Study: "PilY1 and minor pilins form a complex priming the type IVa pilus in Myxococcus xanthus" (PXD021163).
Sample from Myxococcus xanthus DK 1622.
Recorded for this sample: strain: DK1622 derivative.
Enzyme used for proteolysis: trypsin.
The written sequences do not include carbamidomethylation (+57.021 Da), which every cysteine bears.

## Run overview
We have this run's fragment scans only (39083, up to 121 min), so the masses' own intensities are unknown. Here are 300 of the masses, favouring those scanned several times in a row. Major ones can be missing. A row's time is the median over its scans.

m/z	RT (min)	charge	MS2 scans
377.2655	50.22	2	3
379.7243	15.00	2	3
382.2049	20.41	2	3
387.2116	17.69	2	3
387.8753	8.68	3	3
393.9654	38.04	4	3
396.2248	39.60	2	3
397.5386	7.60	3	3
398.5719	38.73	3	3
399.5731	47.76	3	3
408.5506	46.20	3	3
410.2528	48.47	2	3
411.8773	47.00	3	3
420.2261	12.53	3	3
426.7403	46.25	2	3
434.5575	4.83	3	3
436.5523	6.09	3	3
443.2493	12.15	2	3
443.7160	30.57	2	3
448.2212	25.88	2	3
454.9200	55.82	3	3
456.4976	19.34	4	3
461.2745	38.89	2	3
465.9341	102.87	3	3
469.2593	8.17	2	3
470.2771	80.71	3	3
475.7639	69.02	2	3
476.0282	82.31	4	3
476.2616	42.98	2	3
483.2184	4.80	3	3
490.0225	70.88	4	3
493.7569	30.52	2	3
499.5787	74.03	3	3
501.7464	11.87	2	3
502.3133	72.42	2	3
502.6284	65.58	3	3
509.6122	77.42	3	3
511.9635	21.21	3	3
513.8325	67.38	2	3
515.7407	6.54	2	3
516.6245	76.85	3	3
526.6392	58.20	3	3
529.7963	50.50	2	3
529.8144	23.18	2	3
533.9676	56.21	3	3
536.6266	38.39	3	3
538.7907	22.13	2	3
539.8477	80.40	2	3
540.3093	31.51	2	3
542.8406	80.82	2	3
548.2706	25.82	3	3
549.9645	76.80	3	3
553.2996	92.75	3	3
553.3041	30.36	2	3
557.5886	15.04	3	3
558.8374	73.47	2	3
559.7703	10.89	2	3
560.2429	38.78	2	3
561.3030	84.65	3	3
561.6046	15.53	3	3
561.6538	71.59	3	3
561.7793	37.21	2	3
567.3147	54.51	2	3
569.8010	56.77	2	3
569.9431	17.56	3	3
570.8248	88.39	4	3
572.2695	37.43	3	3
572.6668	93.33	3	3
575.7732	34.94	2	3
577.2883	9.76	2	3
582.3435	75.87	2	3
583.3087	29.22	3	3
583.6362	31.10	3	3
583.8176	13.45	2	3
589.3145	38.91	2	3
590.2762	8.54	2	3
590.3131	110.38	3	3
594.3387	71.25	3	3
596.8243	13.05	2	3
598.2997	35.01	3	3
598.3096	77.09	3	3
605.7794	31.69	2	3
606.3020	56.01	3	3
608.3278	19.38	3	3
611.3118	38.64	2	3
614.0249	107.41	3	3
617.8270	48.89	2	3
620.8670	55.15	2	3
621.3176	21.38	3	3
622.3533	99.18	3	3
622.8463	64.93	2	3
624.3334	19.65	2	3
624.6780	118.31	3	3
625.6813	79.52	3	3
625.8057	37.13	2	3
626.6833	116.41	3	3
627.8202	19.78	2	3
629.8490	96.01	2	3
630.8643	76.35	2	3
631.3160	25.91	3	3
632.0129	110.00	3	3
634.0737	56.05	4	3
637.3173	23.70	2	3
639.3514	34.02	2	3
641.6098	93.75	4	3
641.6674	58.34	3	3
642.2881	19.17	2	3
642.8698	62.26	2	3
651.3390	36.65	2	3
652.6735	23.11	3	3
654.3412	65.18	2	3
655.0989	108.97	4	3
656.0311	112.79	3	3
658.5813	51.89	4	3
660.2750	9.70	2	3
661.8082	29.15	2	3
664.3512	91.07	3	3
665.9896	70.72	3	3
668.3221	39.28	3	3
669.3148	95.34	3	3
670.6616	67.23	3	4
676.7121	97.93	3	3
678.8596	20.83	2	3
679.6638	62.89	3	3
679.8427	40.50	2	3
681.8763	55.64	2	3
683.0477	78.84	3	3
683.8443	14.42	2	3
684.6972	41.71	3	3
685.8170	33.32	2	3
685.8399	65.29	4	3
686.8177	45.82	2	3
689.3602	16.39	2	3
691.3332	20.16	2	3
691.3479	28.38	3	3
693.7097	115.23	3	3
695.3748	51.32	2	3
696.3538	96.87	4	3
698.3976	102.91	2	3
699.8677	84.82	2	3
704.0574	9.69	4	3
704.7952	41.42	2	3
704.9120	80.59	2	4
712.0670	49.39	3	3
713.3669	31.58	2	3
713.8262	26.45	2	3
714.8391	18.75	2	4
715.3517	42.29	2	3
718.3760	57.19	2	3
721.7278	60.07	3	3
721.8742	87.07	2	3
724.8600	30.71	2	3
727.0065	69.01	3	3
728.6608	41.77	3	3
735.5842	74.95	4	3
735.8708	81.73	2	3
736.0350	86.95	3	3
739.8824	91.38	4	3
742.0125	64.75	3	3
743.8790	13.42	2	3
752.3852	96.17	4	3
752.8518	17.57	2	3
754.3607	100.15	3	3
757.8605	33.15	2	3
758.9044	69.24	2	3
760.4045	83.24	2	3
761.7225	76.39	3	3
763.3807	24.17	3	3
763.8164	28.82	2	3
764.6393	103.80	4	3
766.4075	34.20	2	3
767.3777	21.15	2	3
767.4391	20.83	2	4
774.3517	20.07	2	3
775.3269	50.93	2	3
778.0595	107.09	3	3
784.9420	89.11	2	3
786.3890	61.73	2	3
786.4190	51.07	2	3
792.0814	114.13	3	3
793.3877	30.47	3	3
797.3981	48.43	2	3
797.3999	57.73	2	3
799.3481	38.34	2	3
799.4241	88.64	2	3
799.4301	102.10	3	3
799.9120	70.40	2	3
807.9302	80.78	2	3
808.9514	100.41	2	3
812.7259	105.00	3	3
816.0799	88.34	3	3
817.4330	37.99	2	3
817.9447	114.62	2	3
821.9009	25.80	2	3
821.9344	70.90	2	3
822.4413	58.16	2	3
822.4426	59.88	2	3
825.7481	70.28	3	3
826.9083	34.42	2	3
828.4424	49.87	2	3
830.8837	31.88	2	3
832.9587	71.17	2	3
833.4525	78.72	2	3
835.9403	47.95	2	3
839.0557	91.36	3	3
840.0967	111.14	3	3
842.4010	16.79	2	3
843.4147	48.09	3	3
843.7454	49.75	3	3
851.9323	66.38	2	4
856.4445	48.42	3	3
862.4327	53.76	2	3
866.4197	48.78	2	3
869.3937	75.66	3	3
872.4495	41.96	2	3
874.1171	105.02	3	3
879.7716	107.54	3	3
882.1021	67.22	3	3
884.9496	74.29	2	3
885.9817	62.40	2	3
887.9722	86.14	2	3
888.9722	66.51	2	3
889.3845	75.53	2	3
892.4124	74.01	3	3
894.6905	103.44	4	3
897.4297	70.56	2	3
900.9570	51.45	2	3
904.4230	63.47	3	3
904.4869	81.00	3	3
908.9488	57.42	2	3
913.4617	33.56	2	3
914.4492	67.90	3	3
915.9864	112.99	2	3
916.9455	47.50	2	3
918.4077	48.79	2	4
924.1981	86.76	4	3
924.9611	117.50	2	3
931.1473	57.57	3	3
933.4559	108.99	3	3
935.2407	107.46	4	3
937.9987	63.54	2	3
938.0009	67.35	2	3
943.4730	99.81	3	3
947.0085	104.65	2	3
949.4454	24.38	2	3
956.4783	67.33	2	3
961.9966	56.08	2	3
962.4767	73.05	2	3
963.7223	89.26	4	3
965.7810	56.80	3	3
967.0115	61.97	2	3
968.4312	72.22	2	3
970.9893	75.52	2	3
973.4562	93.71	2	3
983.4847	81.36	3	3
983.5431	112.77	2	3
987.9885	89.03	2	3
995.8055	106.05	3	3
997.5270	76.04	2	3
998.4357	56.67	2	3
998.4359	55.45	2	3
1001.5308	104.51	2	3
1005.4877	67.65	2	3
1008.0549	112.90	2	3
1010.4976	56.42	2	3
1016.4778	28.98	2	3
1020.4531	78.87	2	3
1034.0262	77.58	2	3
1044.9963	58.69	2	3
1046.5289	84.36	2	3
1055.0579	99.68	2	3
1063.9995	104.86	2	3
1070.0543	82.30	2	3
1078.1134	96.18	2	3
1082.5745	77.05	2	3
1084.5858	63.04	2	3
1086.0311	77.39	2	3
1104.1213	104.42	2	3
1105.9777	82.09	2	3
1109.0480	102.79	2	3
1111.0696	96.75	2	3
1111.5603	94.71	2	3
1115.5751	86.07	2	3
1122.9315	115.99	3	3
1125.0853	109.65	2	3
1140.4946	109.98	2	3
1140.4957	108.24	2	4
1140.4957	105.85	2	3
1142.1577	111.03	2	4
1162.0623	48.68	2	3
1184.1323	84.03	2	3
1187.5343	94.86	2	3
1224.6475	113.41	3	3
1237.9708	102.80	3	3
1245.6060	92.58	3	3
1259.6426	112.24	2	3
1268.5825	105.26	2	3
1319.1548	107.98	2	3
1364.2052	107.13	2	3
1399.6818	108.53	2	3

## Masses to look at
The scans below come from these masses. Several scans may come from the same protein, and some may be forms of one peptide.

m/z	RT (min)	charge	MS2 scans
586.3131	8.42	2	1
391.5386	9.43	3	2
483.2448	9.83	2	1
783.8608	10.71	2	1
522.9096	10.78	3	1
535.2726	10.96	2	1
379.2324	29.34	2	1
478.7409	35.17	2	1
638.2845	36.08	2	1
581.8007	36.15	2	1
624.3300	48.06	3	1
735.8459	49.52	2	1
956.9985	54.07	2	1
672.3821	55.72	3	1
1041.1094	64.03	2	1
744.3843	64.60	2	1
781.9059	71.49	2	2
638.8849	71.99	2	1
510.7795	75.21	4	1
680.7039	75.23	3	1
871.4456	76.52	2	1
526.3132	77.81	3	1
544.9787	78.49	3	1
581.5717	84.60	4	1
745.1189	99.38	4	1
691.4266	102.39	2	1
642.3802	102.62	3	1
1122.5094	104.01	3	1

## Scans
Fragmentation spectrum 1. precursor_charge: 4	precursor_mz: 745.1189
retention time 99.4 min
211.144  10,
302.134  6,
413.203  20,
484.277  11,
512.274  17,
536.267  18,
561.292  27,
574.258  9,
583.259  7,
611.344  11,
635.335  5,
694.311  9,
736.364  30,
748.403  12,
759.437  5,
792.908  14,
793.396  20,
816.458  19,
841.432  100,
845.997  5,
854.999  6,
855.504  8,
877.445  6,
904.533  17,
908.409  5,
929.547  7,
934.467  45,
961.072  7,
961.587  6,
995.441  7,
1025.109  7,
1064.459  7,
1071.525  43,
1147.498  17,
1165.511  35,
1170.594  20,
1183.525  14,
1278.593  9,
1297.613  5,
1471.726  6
Possible peptides:
1. AAEDAVHVDSSTIPLSDVVHGMESEILR [90%]
Protein: Cytidylate kinase (cmk, Q1D557)
Peak annotations:
y7 877.445
y8 934.467
y9 1071.525
y9++ 536.267
y10 1170.594
y11++ 635.335
y13 1471.726
y13++ 736.364
y14++ 792.908
y15++ 841.432
y15+++ 561.292
b7 694.311
b9 908.409
b10 995.441
b12 1183.525
b11-H2O 1064.459
b12-H2O 1165.511
b12-H2O++ 583.259
b13-H2O 1278.593
int. IP 211.144
int. VDS 302.134
int. PLSD 413.203
int. PLSDV 512.274
int. PLSDVV 611.344

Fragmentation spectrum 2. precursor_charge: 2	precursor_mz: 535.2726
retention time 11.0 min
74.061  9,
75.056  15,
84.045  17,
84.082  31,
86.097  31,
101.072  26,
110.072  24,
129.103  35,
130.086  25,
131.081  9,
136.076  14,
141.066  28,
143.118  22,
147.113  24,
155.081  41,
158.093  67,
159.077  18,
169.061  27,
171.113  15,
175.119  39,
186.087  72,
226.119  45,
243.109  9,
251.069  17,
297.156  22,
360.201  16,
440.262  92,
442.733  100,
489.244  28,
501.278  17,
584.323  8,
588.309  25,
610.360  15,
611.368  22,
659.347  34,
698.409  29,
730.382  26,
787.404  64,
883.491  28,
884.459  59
Possible peptides:
1. NAPGAAVEQGR [99%]
Protein: Tetratricopeptide repeat protein (MXAN_1423, Q1DCE3)
Peak annotations:
y1 175.119
y3 360.201
y4 489.244
y5 588.309
y6 659.347
y7 730.382
y8 787.404
y9 884.459
y9++ 442.733
b2 186.087
b2-NH3 169.061
a2 158.093
int. AV-CO 143.118
int. PG 155.081
int. AV 171.113
int. APG 226.119
int. APGA 297.156
Imm-E-H2O 84.045
Imm-Q 101.072

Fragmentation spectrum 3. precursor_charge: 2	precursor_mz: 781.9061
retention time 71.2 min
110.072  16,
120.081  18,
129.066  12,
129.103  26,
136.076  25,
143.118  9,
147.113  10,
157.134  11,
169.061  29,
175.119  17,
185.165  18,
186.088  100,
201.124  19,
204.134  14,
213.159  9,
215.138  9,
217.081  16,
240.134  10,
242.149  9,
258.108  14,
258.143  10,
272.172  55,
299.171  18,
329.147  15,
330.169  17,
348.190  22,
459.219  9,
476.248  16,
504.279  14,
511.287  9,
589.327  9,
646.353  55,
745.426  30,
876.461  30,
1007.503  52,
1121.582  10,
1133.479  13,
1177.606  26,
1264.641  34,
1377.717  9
Possible peptides:
1. GQLSGIMMVGLQGSGK [99%]
Protein: Signal recognition particle protein (ffh, Q1D2W0)
Peak annotations:
y1 147.113
y2 204.134
y4 348.190
y5 476.248
y6 589.327
y7 646.353
y8 745.426
y9 876.461
y10 1007.503
y12 1177.606
y13 1264.641
y14 1377.717
b2 186.088
b3 299.171
y1-H2O 129.103
y5-NH3 459.219
b2-NH3 169.061
int. LS 201.124
int. LSG-H2O 240.134
int. QL 242.149
int. LSG 258.143

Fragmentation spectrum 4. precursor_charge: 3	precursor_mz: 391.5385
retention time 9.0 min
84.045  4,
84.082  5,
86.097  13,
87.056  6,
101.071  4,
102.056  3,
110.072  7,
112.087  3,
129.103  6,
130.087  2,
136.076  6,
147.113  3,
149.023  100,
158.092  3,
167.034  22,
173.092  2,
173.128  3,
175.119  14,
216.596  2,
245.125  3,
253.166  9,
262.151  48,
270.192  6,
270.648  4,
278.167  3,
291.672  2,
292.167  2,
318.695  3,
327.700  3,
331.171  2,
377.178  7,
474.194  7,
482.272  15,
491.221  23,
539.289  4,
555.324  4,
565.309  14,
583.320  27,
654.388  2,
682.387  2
Possible peptides:
1. LRPDTVNN(deam)SR [99%]
Protein: Signal recognition particle protein (ffh, Q1D2W0)
Peak annotations:
y1 175.119
y2 262.151
y3 377.178
y4 491.221
b2 270.192
b4 482.272
b5 583.320
b5++ 292.167
b6 682.387
y1-NH3 158.092
y2-NH3 245.125
y4-NH3 474.194
b2-NH3 253.166
b5-H2O 565.309
a5 555.324
Imm-L/I 86.097
Imm-N 87.056
Imm-R-NH3 112.087

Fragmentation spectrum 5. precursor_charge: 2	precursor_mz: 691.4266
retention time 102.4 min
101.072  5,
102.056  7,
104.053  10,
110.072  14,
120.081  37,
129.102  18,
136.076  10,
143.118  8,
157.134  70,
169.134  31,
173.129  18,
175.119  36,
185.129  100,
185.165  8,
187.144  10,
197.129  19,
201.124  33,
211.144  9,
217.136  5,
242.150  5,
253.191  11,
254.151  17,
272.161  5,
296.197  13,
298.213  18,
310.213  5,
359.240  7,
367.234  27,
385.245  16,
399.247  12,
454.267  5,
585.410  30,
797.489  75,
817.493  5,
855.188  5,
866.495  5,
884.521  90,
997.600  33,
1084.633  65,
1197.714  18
Possible peptides:
1. ALLSLSPDLLALR [99%]
Protein: Tetratricopeptide repeat protein (MXAN_1423, Q1DCE3)
Peak annotations:
y1 175.119
y3 359.240
y5 585.410
y7 797.489
y7++ 399.247
y8 884.521
y9 997.600
y10 1084.633
y11 1197.714
b2 185.129
b3 298.213
b4 385.245
b4-H2O 367.234
a2 157.134
int. LS-CO 173.129
int. LS 201.124

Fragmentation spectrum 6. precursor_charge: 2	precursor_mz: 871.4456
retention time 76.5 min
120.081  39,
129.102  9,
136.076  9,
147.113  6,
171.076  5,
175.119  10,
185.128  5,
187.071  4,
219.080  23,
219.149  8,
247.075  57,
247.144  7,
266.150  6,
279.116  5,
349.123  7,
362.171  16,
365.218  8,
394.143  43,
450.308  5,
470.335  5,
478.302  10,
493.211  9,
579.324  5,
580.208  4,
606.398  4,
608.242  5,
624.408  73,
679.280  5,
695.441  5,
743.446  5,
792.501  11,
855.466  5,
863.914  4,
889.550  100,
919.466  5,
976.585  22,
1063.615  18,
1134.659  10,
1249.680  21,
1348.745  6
Possible peptides:
1. DMFVDASSPPAPGPLLK [99%]
Protein: Peptidase M64 N-terminal domain-containing protein (MXAN_7198, Q1CWB2)
Peak annotations:
y1 147.113
y4 470.335
y6 624.408
y7 695.441
y8 792.501
y9 889.550
y10 976.585
y11 1063.615
y12 1134.659
y13 1249.680
y14 1348.745
b2 247.075
b3 394.143
b4 493.211
b5 608.242
b6 679.280
y1-H2O 129.102
a2 219.080
int. DA 187.071
int. FV-CO 219.149
int. FV 247.144
int. PPA 266.150
int. MF 279.116
int. FVD 362.171
int. PGPL 365.218
int. PGPLL 478.302
Imm-F 120.081

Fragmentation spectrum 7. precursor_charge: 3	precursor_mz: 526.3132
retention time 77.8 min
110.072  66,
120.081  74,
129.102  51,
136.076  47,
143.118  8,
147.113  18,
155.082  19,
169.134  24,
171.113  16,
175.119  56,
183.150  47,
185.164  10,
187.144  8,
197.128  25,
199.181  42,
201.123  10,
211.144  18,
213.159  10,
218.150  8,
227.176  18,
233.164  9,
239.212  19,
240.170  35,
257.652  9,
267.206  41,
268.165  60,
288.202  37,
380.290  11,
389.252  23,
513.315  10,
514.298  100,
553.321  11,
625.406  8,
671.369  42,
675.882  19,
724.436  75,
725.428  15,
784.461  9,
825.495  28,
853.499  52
Possible peptides:
1. LLLREPMPLPELR [99%]
Protein: Tetratricopeptide repeat protein (MXAN_1423, Q1DCE3)
Peak annotations:
y1 175.119
y2 288.202
y4 514.298
y4++ 257.652
y6 724.436
y11++ 675.882
b2 227.176
b5 625.406
b7 853.499
b4-NH3++ 240.170
a2 199.181

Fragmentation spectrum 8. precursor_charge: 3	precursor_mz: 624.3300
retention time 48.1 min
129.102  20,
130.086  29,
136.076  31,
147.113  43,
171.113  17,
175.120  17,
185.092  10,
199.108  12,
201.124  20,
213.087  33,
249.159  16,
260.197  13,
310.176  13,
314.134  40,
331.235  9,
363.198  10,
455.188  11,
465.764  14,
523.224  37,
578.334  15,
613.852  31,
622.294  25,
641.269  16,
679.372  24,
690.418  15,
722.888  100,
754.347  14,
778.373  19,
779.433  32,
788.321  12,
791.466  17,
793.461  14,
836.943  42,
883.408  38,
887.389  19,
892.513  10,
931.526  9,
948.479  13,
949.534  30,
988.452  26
Possible peptides:
1. TPDISMAASQVSGRPVVR [90%]
Protein: Cytidylate kinase (cmk, Q1D557)
Peak annotations:
y1 175.120
y11++ 578.334
y12++ 613.852
y13++ 679.372
y14++ 722.888
y15++ 779.433
y16++ 836.943
b2 199.108
b3 314.134
a2 171.113
Further peaks fit a co-eluting peptide: ADLGTTGPIIYK/2 at m/z 624.85, with y1 147.113, y2 310.176, y6 690.418, y7 791.466, y8 892.513, y9 949.534

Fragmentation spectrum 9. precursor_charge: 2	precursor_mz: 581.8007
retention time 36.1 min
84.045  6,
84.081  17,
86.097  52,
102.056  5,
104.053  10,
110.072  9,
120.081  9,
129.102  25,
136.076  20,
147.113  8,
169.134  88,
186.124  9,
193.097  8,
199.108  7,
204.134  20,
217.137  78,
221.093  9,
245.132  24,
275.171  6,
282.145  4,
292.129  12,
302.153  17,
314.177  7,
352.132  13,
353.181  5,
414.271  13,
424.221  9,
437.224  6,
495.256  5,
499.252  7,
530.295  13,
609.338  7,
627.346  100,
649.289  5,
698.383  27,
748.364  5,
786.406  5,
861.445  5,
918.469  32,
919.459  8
Possible peptides:
1. LMGYAPPSAAGK [99%]
Protein: Signal recognition particle protein (ffh, Q1D2W0)
Peak annotations:
y1 147.113
y2 204.134
y3 275.171
y6 530.295
y7 627.346
y7++ 314.177
y8 698.383
y9 861.445
y10 918.469
b2 245.132
b3 302.153
y1-H2O 129.102
y2-H2O 186.124
y7-H2O 609.338
a2 217.137
int. GY-CO 193.097
int. GY 221.093
int. PPS 282.145
int. GYA 292.129
int. MGY 352.132
int. APPS 353.181
int. PPSAA 424.221
Imm-K-NH3 84.081
Imm-L/I 86.097
Imm-M 104.053
Imm-Y 136.076

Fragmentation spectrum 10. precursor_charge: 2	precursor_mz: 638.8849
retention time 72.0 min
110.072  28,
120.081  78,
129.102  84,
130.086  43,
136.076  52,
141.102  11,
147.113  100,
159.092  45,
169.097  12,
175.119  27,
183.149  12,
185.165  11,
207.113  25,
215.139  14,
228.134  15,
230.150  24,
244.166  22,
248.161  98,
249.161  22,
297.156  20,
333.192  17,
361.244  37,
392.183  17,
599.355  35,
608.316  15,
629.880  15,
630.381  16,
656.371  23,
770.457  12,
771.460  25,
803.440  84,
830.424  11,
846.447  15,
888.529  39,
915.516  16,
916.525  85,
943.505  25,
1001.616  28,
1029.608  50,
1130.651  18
Possible peptides:
1. RLTLDGFILTK [99%]
Protein: Signal recognition particle protein (ffh, Q1D2W0)
Peak annotations:
y1 147.113
y2 248.161
y3 361.244
b5 599.355
b6 656.371
b7 803.440
b8 916.525
b9 1029.608
b10 1130.651
y1-H2O 129.102
y1-NH3 130.086
y2-H2O 230.150
a8 888.529
a9 1001.616
precursor-H2O++ 629.880
int. LT 215.139
Imm-F 120.081
precursor-H2O++ iso1 630.381

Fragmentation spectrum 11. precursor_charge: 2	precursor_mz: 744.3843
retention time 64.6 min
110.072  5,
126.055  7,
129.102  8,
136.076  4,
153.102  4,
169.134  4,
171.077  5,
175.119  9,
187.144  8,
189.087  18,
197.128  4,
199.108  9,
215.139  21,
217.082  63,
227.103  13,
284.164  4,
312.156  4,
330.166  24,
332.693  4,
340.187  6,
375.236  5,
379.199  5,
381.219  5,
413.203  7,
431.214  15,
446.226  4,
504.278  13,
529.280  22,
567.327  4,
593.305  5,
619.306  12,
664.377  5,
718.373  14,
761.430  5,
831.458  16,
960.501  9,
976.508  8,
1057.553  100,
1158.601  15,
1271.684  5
Possible peptides:
1. SELTPELVDESLR [99%]
Protein: Signal recognition particle protein (ffh, Q1D2W0)
Peak annotations:
y1 175.119
y3 375.236
y4 504.278
y5 619.306
y6 718.373
y7 831.458
y8 960.501
y9 1057.553
y9++ 529.280
y10 1158.601
y11 1271.684
b2 217.082
b3 330.166
b4 431.214
b3-H2O 312.156
b4-H2O 413.203
a2 189.087
int. LT-CO 187.144
int. LT-H2O 197.128
int. TP 199.108
int. LT 215.139
int. PE 227.103
int. PEL 340.187

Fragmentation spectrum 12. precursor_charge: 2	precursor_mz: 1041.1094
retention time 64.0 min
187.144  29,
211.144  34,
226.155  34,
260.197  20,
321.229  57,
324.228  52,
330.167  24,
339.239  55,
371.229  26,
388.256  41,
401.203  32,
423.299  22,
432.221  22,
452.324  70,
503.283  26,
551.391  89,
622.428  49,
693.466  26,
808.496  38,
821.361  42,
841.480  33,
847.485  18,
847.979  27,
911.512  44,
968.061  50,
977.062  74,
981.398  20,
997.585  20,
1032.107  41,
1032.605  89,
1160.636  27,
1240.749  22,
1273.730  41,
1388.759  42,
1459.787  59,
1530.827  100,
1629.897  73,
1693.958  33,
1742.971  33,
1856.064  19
Possible peptides:
1. KPLLVAADIYRPAAVDQLK [99%]
Protein: Signal recognition particle protein (ffh, Q1D2W0)
Peak annotations:
y2 260.197
y3 388.256
y4 503.283
y8 841.480
y9 997.585
y10 1160.636
y11 1273.730
y12 1388.759
y13 1459.787
y14 1530.827
y15 1629.897
y16 1742.971
y17 1856.064
y18++ 977.062
b2 226.155
b3 339.239
b4 452.324
b5 551.391
b6 622.428
b7 693.466
b8 808.496
b11 1240.749
b16 1693.958
b16++ 847.485
b17++ 911.512
b18++ 968.061
y3-NH3 371.229
b3-H2O 321.229
precursor-H2O++ 1032.107
precursor-NH3++ 1032.605
int. PL 211.144
int. PLL 324.228
int. PLLV 423.299
b16++ iso1 847.979

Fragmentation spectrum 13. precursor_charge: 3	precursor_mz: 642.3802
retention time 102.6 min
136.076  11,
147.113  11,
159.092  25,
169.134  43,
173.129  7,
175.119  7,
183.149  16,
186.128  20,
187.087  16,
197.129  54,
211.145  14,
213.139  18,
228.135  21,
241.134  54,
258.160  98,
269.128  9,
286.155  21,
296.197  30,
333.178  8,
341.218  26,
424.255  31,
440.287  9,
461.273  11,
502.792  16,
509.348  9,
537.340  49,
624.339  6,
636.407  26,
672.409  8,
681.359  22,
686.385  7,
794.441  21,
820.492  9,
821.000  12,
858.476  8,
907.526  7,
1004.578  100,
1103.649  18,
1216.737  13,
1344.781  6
Possible peptides:
1. WVPVVQLVPLLGYKGEK [99%]
Protein: Hydrolase, NUDIX family (MXAN_4891, Q1D2S5)
Peak annotations:
y1 147.113
y3 333.178
y4 461.273
y5 624.339
y6 681.359
y7 794.441
y8 907.526
y9 1004.578
y9++ 502.792
y10 1103.649
y11 1216.737
y12 1344.781
y15++ 820.492
b2 286.155
a2 258.160
int. VP-CO 169.134
int. PL-CO 183.149
int. VP 197.129
int. PL 211.145
int. VQ 228.135
int. VPV 296.197
int. VQL 341.218
int. PVVQ 424.255
int. VVQL 440.287
int. PVVQL 537.340
int. PVVQLV 636.407
int. PLLGYK 672.409
Imm-Y 136.076
Imm-W 159.092
y15++ iso1 821.000

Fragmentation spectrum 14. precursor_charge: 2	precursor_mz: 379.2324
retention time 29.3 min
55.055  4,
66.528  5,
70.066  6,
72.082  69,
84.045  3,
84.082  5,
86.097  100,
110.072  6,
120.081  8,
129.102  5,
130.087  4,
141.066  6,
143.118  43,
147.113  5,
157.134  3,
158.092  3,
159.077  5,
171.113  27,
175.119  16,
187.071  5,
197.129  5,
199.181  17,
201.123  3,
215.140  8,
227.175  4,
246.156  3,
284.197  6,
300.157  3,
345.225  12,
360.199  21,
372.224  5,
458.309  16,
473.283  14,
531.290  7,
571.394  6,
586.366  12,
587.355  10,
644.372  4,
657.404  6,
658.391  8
Possible peptides:
1. ADILVAR [50%]
2. LGELLGR [20%]
3. something else [30%]
More than one sequence is compatible with the scan.
Protein: Tetratricopeptide repeat protein (MXAN_6891, Q1CX67), if the peptide is right
Peak annotations, taking the likeliest candidate:
y1 175.119
y2 246.156
y3 345.225
y4 458.309
y5 571.394
b2 187.071
b3 300.157
y1-NH3 158.092
a2 159.077
int. VA-CO 143.118
int. VA 171.113
int. IL-CO 199.181
int. IL 227.175
int. LVA 284.197
Imm-V 72.082
Imm-L/I 86.097

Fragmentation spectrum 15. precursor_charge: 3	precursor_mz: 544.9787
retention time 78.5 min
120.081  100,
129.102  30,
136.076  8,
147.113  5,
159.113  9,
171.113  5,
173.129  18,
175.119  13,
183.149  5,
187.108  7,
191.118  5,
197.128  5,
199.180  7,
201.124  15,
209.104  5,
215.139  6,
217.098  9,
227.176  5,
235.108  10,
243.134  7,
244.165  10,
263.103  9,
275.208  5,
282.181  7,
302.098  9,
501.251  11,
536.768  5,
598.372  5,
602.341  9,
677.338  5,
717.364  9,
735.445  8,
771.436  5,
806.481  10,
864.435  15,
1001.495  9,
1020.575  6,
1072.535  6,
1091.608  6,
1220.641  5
Possible peptides:
1. VSLLEADVAFDVVKK [99%]
Protein: Signal recognition particle protein (ffh, Q1D2W0)
Peak annotations:
y1 147.113
y2 275.208
y6 735.445
y7 806.481
y9 1020.575
y10 1091.608
y11 1220.641
b2 187.108
y1-H2O 129.102
b3-H2O 282.181
a2 159.113
Imm-F 120.081
Further peaks fit a co-eluting peptide: FDEGLAHFDQLWR/3 at m/z 545.26, with y1 175.119, b2 263.103, y4 602.341, y5 717.364, y6 864.435, y7 1001.495, y8 1072.535

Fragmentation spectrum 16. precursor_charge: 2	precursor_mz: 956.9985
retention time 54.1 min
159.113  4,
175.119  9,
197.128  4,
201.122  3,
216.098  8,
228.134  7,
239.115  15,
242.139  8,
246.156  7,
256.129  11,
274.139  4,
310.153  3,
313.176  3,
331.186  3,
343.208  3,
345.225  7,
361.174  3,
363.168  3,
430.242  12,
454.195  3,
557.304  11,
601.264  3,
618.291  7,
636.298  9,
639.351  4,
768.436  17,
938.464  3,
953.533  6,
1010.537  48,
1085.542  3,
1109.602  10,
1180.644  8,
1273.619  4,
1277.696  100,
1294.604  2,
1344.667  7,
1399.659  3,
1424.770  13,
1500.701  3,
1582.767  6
Possible peptides:
1. SSVSQFPAVGGGAPAAVSPAR [99%]
Protein: Tetratricopeptide repeat protein (MXAN_1423, Q1DCE3)
Peak annotations:
y1 175.119
y2 246.156
y3 343.208
y4 430.242
y8 768.436
y12 1010.537
y13 1109.602
y14 1180.644
y15 1277.696
y15++ 639.351
y16 1424.770
b3 274.139
b4 361.174
b6 636.298
b3-H2O 256.129
b6-H2O 618.291
int. SQ 216.098
int. AVG 228.134
int. SQF 363.168

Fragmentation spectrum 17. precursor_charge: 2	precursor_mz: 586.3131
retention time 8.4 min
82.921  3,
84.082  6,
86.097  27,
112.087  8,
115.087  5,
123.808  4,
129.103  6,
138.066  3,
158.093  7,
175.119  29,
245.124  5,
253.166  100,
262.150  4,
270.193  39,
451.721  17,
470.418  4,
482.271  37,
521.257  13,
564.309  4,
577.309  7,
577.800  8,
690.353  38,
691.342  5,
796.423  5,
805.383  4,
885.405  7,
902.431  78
Against scan 4, this peptide measures about 0.98 Da lighter. The peaks in common include scan 4's b2, b4, y1 and y2.
Possible peptides:
1. LRPDTVNNSR [99%]
Protein: Signal recognition particle protein (ffh, Q1D2W0)
Peak annotations:
y1 175.119
y2 262.150
y6 690.353
y7 805.383
y8 902.431
y8++ 451.721
b2 270.193
b4 482.271
b7 796.423
y1-NH3 158.093
y2-NH3 245.124
y8-NH3 885.405
y9-NH3++ 521.257
b2-NH3 253.166
precursor-H2O++ 577.309
precursor-NH3++ 577.800
Imm-L/I 86.097
Imm-R-NH3 112.087

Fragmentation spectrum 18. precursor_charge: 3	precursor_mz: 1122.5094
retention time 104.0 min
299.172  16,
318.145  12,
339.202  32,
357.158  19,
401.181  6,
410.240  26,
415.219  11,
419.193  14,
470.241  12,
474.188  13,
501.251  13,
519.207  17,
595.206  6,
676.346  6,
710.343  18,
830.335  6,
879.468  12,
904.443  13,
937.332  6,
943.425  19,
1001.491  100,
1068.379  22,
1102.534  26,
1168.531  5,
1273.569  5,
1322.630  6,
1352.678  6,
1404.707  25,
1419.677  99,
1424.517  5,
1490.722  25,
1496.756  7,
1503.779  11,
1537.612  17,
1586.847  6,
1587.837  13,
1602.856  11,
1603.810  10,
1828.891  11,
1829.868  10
Possible peptides:
1. MMSGGMPGMGMPMQLPQIAPGYTPPMGQAAMAK [90%]
Protein: Signal recognition particle protein (ffh, Q1D2W0)
Peak annotations:
y7 676.346
y9 904.443
y10 1001.491
y10++ 501.251
y11 1102.534
y13 1322.630
y14 1419.677
y14++ 710.343
y15 1490.722
y16 1603.810
y18 1828.891
b6 595.206
b10 937.332
b11 1068.379
b14 1424.517
b15 1537.612
int. PGY 318.145
int. QLP 339.202
int. PMQ 357.158
int. PQIA 410.240
int. PGYT 419.193
int. PMQL 470.241
int. PGMGM 474.188

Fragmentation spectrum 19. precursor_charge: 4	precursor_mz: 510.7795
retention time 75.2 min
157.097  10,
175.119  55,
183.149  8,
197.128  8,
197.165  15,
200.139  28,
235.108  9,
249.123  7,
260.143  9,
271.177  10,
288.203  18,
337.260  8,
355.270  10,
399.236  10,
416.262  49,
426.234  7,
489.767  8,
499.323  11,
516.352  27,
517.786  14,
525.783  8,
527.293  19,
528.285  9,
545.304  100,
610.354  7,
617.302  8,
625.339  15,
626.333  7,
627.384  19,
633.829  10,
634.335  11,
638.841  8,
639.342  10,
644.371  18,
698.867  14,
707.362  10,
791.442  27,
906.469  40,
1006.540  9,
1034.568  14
Possible peptides:
1. KLLSGQFTMKDFVEQIR [99%]
Protein: Signal recognition particle protein (ffh, Q1D2W0)
Peak annotations:
y1 175.119
y2 288.203
y3 416.262
y4 545.304
y5 644.371
y6 791.442
y7 906.469
y8 1034.568
y8++ 517.786
y10++ 633.829
y11++ 707.362
b3 355.270
b5 499.323
b6 627.384
b9 1006.540
b11++ 625.339
b12++ 698.867
y2-NH3 271.177
y3-NH3 399.236
y4-H2O 527.293
b3-H2O 337.260
b6-NH3 610.354
int. FT 249.123
int. MK 260.143
y10++ iso1 634.335

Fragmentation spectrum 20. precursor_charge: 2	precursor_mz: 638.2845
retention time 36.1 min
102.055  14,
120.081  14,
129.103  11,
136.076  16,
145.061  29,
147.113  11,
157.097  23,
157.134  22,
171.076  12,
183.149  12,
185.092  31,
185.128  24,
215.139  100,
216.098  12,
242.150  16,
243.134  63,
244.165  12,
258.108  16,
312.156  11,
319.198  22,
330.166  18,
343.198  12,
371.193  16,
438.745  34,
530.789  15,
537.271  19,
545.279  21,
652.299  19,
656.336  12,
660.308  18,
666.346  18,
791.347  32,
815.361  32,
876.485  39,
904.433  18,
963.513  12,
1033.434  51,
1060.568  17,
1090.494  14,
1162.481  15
Possible peptides:
1. IESMYDSMTAK [99%]
Protein: Signal recognition particle protein (ffh, Q1D2W0)
Peak annotations:
y1 147.113
y3 319.198
y5 537.271
y6 652.299
y7 815.361
y9 1033.434
y10 1162.481
b2 243.134
b3 330.166
y1-H2O 129.103
b3-H2O 312.156
a2 215.139
Imm-E 102.055
Imm-Y 136.076
Further peaks fit a co-eluting peptide: LAGEIMDAANNR/2 at m/z 637.81, with b2 185.128, b3 242.150, b4 371.193, y5 545.279, y6 660.308, y7 791.347, y8 904.433, y10 1090.494

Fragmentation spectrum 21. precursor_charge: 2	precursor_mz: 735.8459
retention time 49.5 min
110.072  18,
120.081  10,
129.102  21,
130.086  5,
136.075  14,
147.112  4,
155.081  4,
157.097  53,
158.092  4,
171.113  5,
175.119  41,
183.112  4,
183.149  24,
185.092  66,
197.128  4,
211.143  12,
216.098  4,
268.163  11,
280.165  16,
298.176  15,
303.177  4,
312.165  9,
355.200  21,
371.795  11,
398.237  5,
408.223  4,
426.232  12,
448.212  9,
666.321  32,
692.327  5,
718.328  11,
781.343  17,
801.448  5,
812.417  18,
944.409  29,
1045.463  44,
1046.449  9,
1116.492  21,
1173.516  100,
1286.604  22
Possible peptides:
1. SPIGATYDAFGSER [99%]
Protein: Peptidase M64 N-terminal domain-containing protein (MXAN_7198, Q1CWB2)
Peak annotations:
y1 175.119
y4 448.212
y6 666.321
y7 781.343
y8 944.409
y9 1045.463
y10 1116.492
y11 1173.516
y12 1286.604
y13++ 692.327
b2 185.092
b3 298.176
b4 355.200
b5 426.232
y1-NH3 158.092
b3-H2O 280.165
b5-H2O 408.223
a2 157.097
a5 398.237
int. IG 171.113
int. PI-CO 183.149
int. PI 211.143
int. PIG 268.163
Imm-F 120.081
Imm-Y 136.075

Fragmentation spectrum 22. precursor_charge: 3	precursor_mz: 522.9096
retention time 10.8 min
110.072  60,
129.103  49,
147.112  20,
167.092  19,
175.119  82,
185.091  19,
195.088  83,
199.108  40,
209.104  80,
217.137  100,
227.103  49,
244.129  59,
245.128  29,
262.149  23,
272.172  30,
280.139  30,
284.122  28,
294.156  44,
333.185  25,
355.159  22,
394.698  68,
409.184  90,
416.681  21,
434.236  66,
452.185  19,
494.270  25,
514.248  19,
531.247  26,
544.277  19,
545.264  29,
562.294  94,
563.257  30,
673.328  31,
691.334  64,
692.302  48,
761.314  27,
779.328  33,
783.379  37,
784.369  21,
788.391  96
Possible peptides:
1. GHVDPGESPEQTASR [99%]
Protein: Hydrolase, NUDIX family (MXAN_4891, Q1D2S5)
Peak annotations:
y1 175.119
y2 262.149
y3 333.185
y4 434.236
y5 562.294
y6 691.334
y7 788.391
y7++ 394.698
y10++ 531.247
b2 195.088
b3 294.156
b4 409.184
b6 563.257
b7 692.302
b8 779.328
y2-NH3 245.128
y5-NH3 545.264
y6-H2O 673.328
b8-H2O 761.314
a2 167.092
int. SP 185.091
int. PE-CO 199.108
int. PE 227.103
int. PGE 284.122
int. PEQ 355.159
Imm-H 110.072

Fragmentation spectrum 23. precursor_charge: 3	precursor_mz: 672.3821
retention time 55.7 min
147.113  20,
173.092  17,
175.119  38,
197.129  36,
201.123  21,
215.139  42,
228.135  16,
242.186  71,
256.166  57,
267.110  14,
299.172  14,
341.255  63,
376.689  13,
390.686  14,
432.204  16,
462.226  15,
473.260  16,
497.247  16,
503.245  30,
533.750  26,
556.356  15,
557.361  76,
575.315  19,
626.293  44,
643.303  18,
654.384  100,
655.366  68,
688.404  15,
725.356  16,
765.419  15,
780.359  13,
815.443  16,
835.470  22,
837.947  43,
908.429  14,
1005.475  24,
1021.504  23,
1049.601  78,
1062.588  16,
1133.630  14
Possible peptides:
1. LKVPVYHEPGIQPPELAK [90%]
Protein: Signal recognition particle protein (ffh, Q1D2W0)
Peak annotations:
y1 147.113
y6 654.384
y10 1049.601
y15++ 837.947
b2 242.186
b3 341.255
y2-NH3 201.123
y7-NH3 765.419
int. GIQ 299.172
int. PVYH 497.247
int. PVYHE 626.293

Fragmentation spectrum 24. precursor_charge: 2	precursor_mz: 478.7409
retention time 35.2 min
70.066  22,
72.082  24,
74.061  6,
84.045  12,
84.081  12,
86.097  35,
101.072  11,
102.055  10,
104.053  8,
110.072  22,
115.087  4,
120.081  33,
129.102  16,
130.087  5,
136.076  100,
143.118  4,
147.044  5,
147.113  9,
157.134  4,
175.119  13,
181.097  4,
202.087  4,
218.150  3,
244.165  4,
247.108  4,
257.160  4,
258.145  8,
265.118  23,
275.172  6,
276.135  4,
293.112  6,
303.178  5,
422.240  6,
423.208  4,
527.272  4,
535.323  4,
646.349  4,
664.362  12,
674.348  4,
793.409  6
Possible peptides:
1. YEELFQK [99%]
Protein: Cytidylate kinase (cmk, Q1D557)
Peak annotations:
y1 147.113
y2 275.172
y3 422.240
y4 535.323
y5 664.362
y6 793.409
b2 293.112
y1-H2O 129.102
y1-NH3 130.087
y2-H2O 257.160
y2-NH3 258.145
y5-H2O 646.349
a2 265.118
int. FQ 276.135
Imm-E-H2O 84.045
Imm-K-NH3 84.081
Imm-L/I 86.097
Imm-Q 101.072
Imm-E 102.055
Imm-F 120.081
Imm-Y 136.076

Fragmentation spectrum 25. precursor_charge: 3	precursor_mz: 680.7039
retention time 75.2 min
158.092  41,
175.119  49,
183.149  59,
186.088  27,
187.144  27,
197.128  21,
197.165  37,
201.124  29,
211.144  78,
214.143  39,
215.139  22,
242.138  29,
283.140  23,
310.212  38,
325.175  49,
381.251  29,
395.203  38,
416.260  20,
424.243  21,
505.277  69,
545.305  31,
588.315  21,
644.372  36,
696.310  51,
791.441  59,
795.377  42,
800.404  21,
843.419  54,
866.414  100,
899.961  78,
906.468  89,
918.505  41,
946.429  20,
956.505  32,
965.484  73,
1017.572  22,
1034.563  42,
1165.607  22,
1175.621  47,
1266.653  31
The same neutral mass as scan 19, at another charge and at about the same time. Shared peaks include scan 19's y1, y3, y4, y5, y6, y7 and y8.
Possible peptides:
1. KLLSGQFTMKDFVEQIR [99%]
Protein: Signal recognition particle protein (ffh, Q1D2W0)
Peak annotations:
y1 175.119
y3 416.260
y4 545.305
y5 644.372
y6 791.441
y7 906.468
y8 1034.563
y9 1165.607
y10 1266.653
y14++ 843.419
y15++ 899.961
y16++ 956.505
y1-NH3 158.092

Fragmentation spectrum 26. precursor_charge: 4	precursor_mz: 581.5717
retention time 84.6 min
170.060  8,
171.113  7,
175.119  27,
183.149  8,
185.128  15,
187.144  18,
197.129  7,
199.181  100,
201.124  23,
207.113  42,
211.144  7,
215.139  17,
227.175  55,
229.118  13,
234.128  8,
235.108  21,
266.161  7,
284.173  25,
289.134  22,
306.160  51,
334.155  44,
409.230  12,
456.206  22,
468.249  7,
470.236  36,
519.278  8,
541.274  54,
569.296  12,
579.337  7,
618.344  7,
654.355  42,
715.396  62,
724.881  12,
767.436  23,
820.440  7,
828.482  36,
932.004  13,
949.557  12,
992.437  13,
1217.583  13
Possible peptides:
1. LLAYTSILHADTSGLLLAGEHK [90%]
Protein: NmrA family protein (MXAN_5100, Q1D269)
Peak annotations:
y2 284.173
y3++ 207.113
y4 470.236
y5 541.274
y6 654.355
y7 767.436
y14++ 724.881
y18++ 932.004
b2 227.175
y2-H2O 266.161
a2 199.181
int. GL 171.113
int. LA 185.128
int. SI 201.124
int. AY 235.108

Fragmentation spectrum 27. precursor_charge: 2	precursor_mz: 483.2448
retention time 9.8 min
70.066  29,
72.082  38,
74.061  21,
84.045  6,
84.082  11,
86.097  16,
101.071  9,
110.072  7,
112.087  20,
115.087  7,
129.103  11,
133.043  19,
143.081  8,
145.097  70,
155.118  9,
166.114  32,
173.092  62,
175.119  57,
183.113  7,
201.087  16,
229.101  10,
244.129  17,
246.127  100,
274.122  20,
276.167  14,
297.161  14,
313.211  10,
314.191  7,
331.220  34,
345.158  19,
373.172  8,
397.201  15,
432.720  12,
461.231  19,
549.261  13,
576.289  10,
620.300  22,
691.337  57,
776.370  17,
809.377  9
Possible peptides:
1. TAAEFDRR [99%]
Protein: Signal recognition particle protein (ffh, Q1D2W0)
Peak annotations:
y1 175.119
y2 331.220
y4++ 297.161
y6++ 397.201
y7++ 432.720
b2 173.092
b3 244.129
b4 373.172
y2-H2O 313.211
y2-NH3 314.191
y4-NH3 576.289
y6-NH3 776.370
a1 74.061
a2 145.097
Imm-E-H2O 84.045
Imm-R-NH3 112.087
Further peaks fit a co-eluting peptide: CLAASGETR/2 at m/z 482.73, with b2 274.122, y2 276.167, b3 345.158, y5 549.261, y6 620.300, y7 691.337

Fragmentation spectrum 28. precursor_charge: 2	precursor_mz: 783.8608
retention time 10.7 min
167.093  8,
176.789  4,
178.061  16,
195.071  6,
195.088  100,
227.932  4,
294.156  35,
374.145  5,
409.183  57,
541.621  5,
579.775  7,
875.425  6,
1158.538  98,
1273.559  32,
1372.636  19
Same neutral mass as scan 22, at another charge and at about the same time. Shared peaks include scan 22's b2, b3 and b4.
Possible peptides:
1. GHVDPGESPEQTASR [90%]
Protein: Hydrolase, NUDIX family (MXAN_4891, Q1D2S5)
Peak annotations:
y8 875.425
y11 1158.538
y11++ 579.775
y12 1273.559
y13 1372.636
b2 195.088
b3 294.156
b4 409.183
a2 167.093

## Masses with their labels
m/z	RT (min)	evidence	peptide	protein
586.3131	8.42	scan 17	LRPDTVNNSR	ffh
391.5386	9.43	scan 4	LRPDTVNN(deam)SR	ffh
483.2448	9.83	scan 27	TAAEFDRR	ffh
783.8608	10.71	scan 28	GHVDPGESPEQTASR	Hydrolase, NUDIX family (Q1D2S5)
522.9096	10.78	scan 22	GHVDPGESPEQTASR	Hydrolase, NUDIX family (Q1D2S5)
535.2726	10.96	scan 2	NAPGAAVEQGR	Tetratricopeptide repeat protein (Q1DCE3)
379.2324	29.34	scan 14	ADILVAR (only a guess)	Tetratricopeptide repeat protein (Q1CX67), if the peptide is right
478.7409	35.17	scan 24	YEELFQK	cmk
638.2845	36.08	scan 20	IESMYDSMTAK	ffh
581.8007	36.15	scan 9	LMGYAPPSAAGK	ffh
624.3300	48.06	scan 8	TPDISMAASQVSGRPVVR	cmk
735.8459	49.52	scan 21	SPIGATYDAFGSER	Peptidase M64 N-terminal domain-containing protein (Q1CWB2)
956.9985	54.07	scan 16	SSVSQFPAVGGGAPAAVSPAR	Tetratricopeptide repeat protein (Q1DCE3)
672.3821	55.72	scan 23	LKVPVYHEPGIQPPELAK	ffh
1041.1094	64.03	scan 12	KPLLVAADIYRPAAVDQLK	ffh
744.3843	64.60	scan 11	SELTPELVDESLR	ffh
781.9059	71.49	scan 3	GQLSGIMMVGLQGSGK	ffh
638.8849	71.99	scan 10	RLTLDGFILTK	ffh
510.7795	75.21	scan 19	KLLSGQFTMKDFVEQIR	ffh
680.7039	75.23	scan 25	KLLSGQFTMKDFVEQIR	ffh
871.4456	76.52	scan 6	DMFVDASSPPAPGPLLK	Peptidase M64 N-terminal domain-containing protein (Q1CWB2)
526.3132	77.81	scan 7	LLLREPMPLPELR	Tetratricopeptide repeat protein (Q1DCE3)
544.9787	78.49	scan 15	VSLLEADVAFDVVKK	ffh
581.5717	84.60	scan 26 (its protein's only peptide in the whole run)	LLAYTSILHADTSGLLLAGEHK	NmrA family protein (Q1D269) (rests on one peptide)
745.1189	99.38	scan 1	AAEDAVHVDSSTIPLSDVVHGMESEILR	cmk
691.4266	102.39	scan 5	ALLSLSPDLLALR	Tetratricopeptide repeat protein (Q1DCE3)
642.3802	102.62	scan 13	WVPVVQLVPLLGYKGEK	Hydrolase, NUDIX family (Q1D2S5)
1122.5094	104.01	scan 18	MMSGGMPGMGMPMQLPQIAPGYTPPMGQAAMAK	ffh

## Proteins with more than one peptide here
- Scans 1, 8 and 24: 3 peptides of Cytidylate kinase (cmk, Q1D557). These scans cover residues 93-110, 161-167 and 197-224 of its 230 residues.
- Scans 2, 5, 7 and 16: 4 peptides of Tetratricopeptide repeat protein (MXAN_1423, Q1DCE3). These scans cover residues 232-252, 947-957, 1347-1359 and 1365-1377 of its 1491 residues.
- Scans 3, 4, 9, 10, 11, 12, 15, 17, 18, 19, 20, 23, 25 and 27: 12 peptides of Signal recognition particle protein (ffh, Q1D2W0). These scans cover residues 20-32, 36-50, 109-124, 141-159, 165-182, 241-258, 331-347, 382-392, 395-404, 477-509 and 512-523 of its 548 residues.
- Scans 6 and 21: 2 peptides of Peptidase M64 N-terminal domain-containing protein (MXAN_7198, Q1CWB2). These scans cover residues 171-187 and 264-277 of its 502 residues.
- Scans 13, 22 and 28: 2 peptides of Hydrolase, NUDIX family (MXAN_4891, Q1D2S5). These scans cover residues 37-51 and 112-128 of its 159 residues.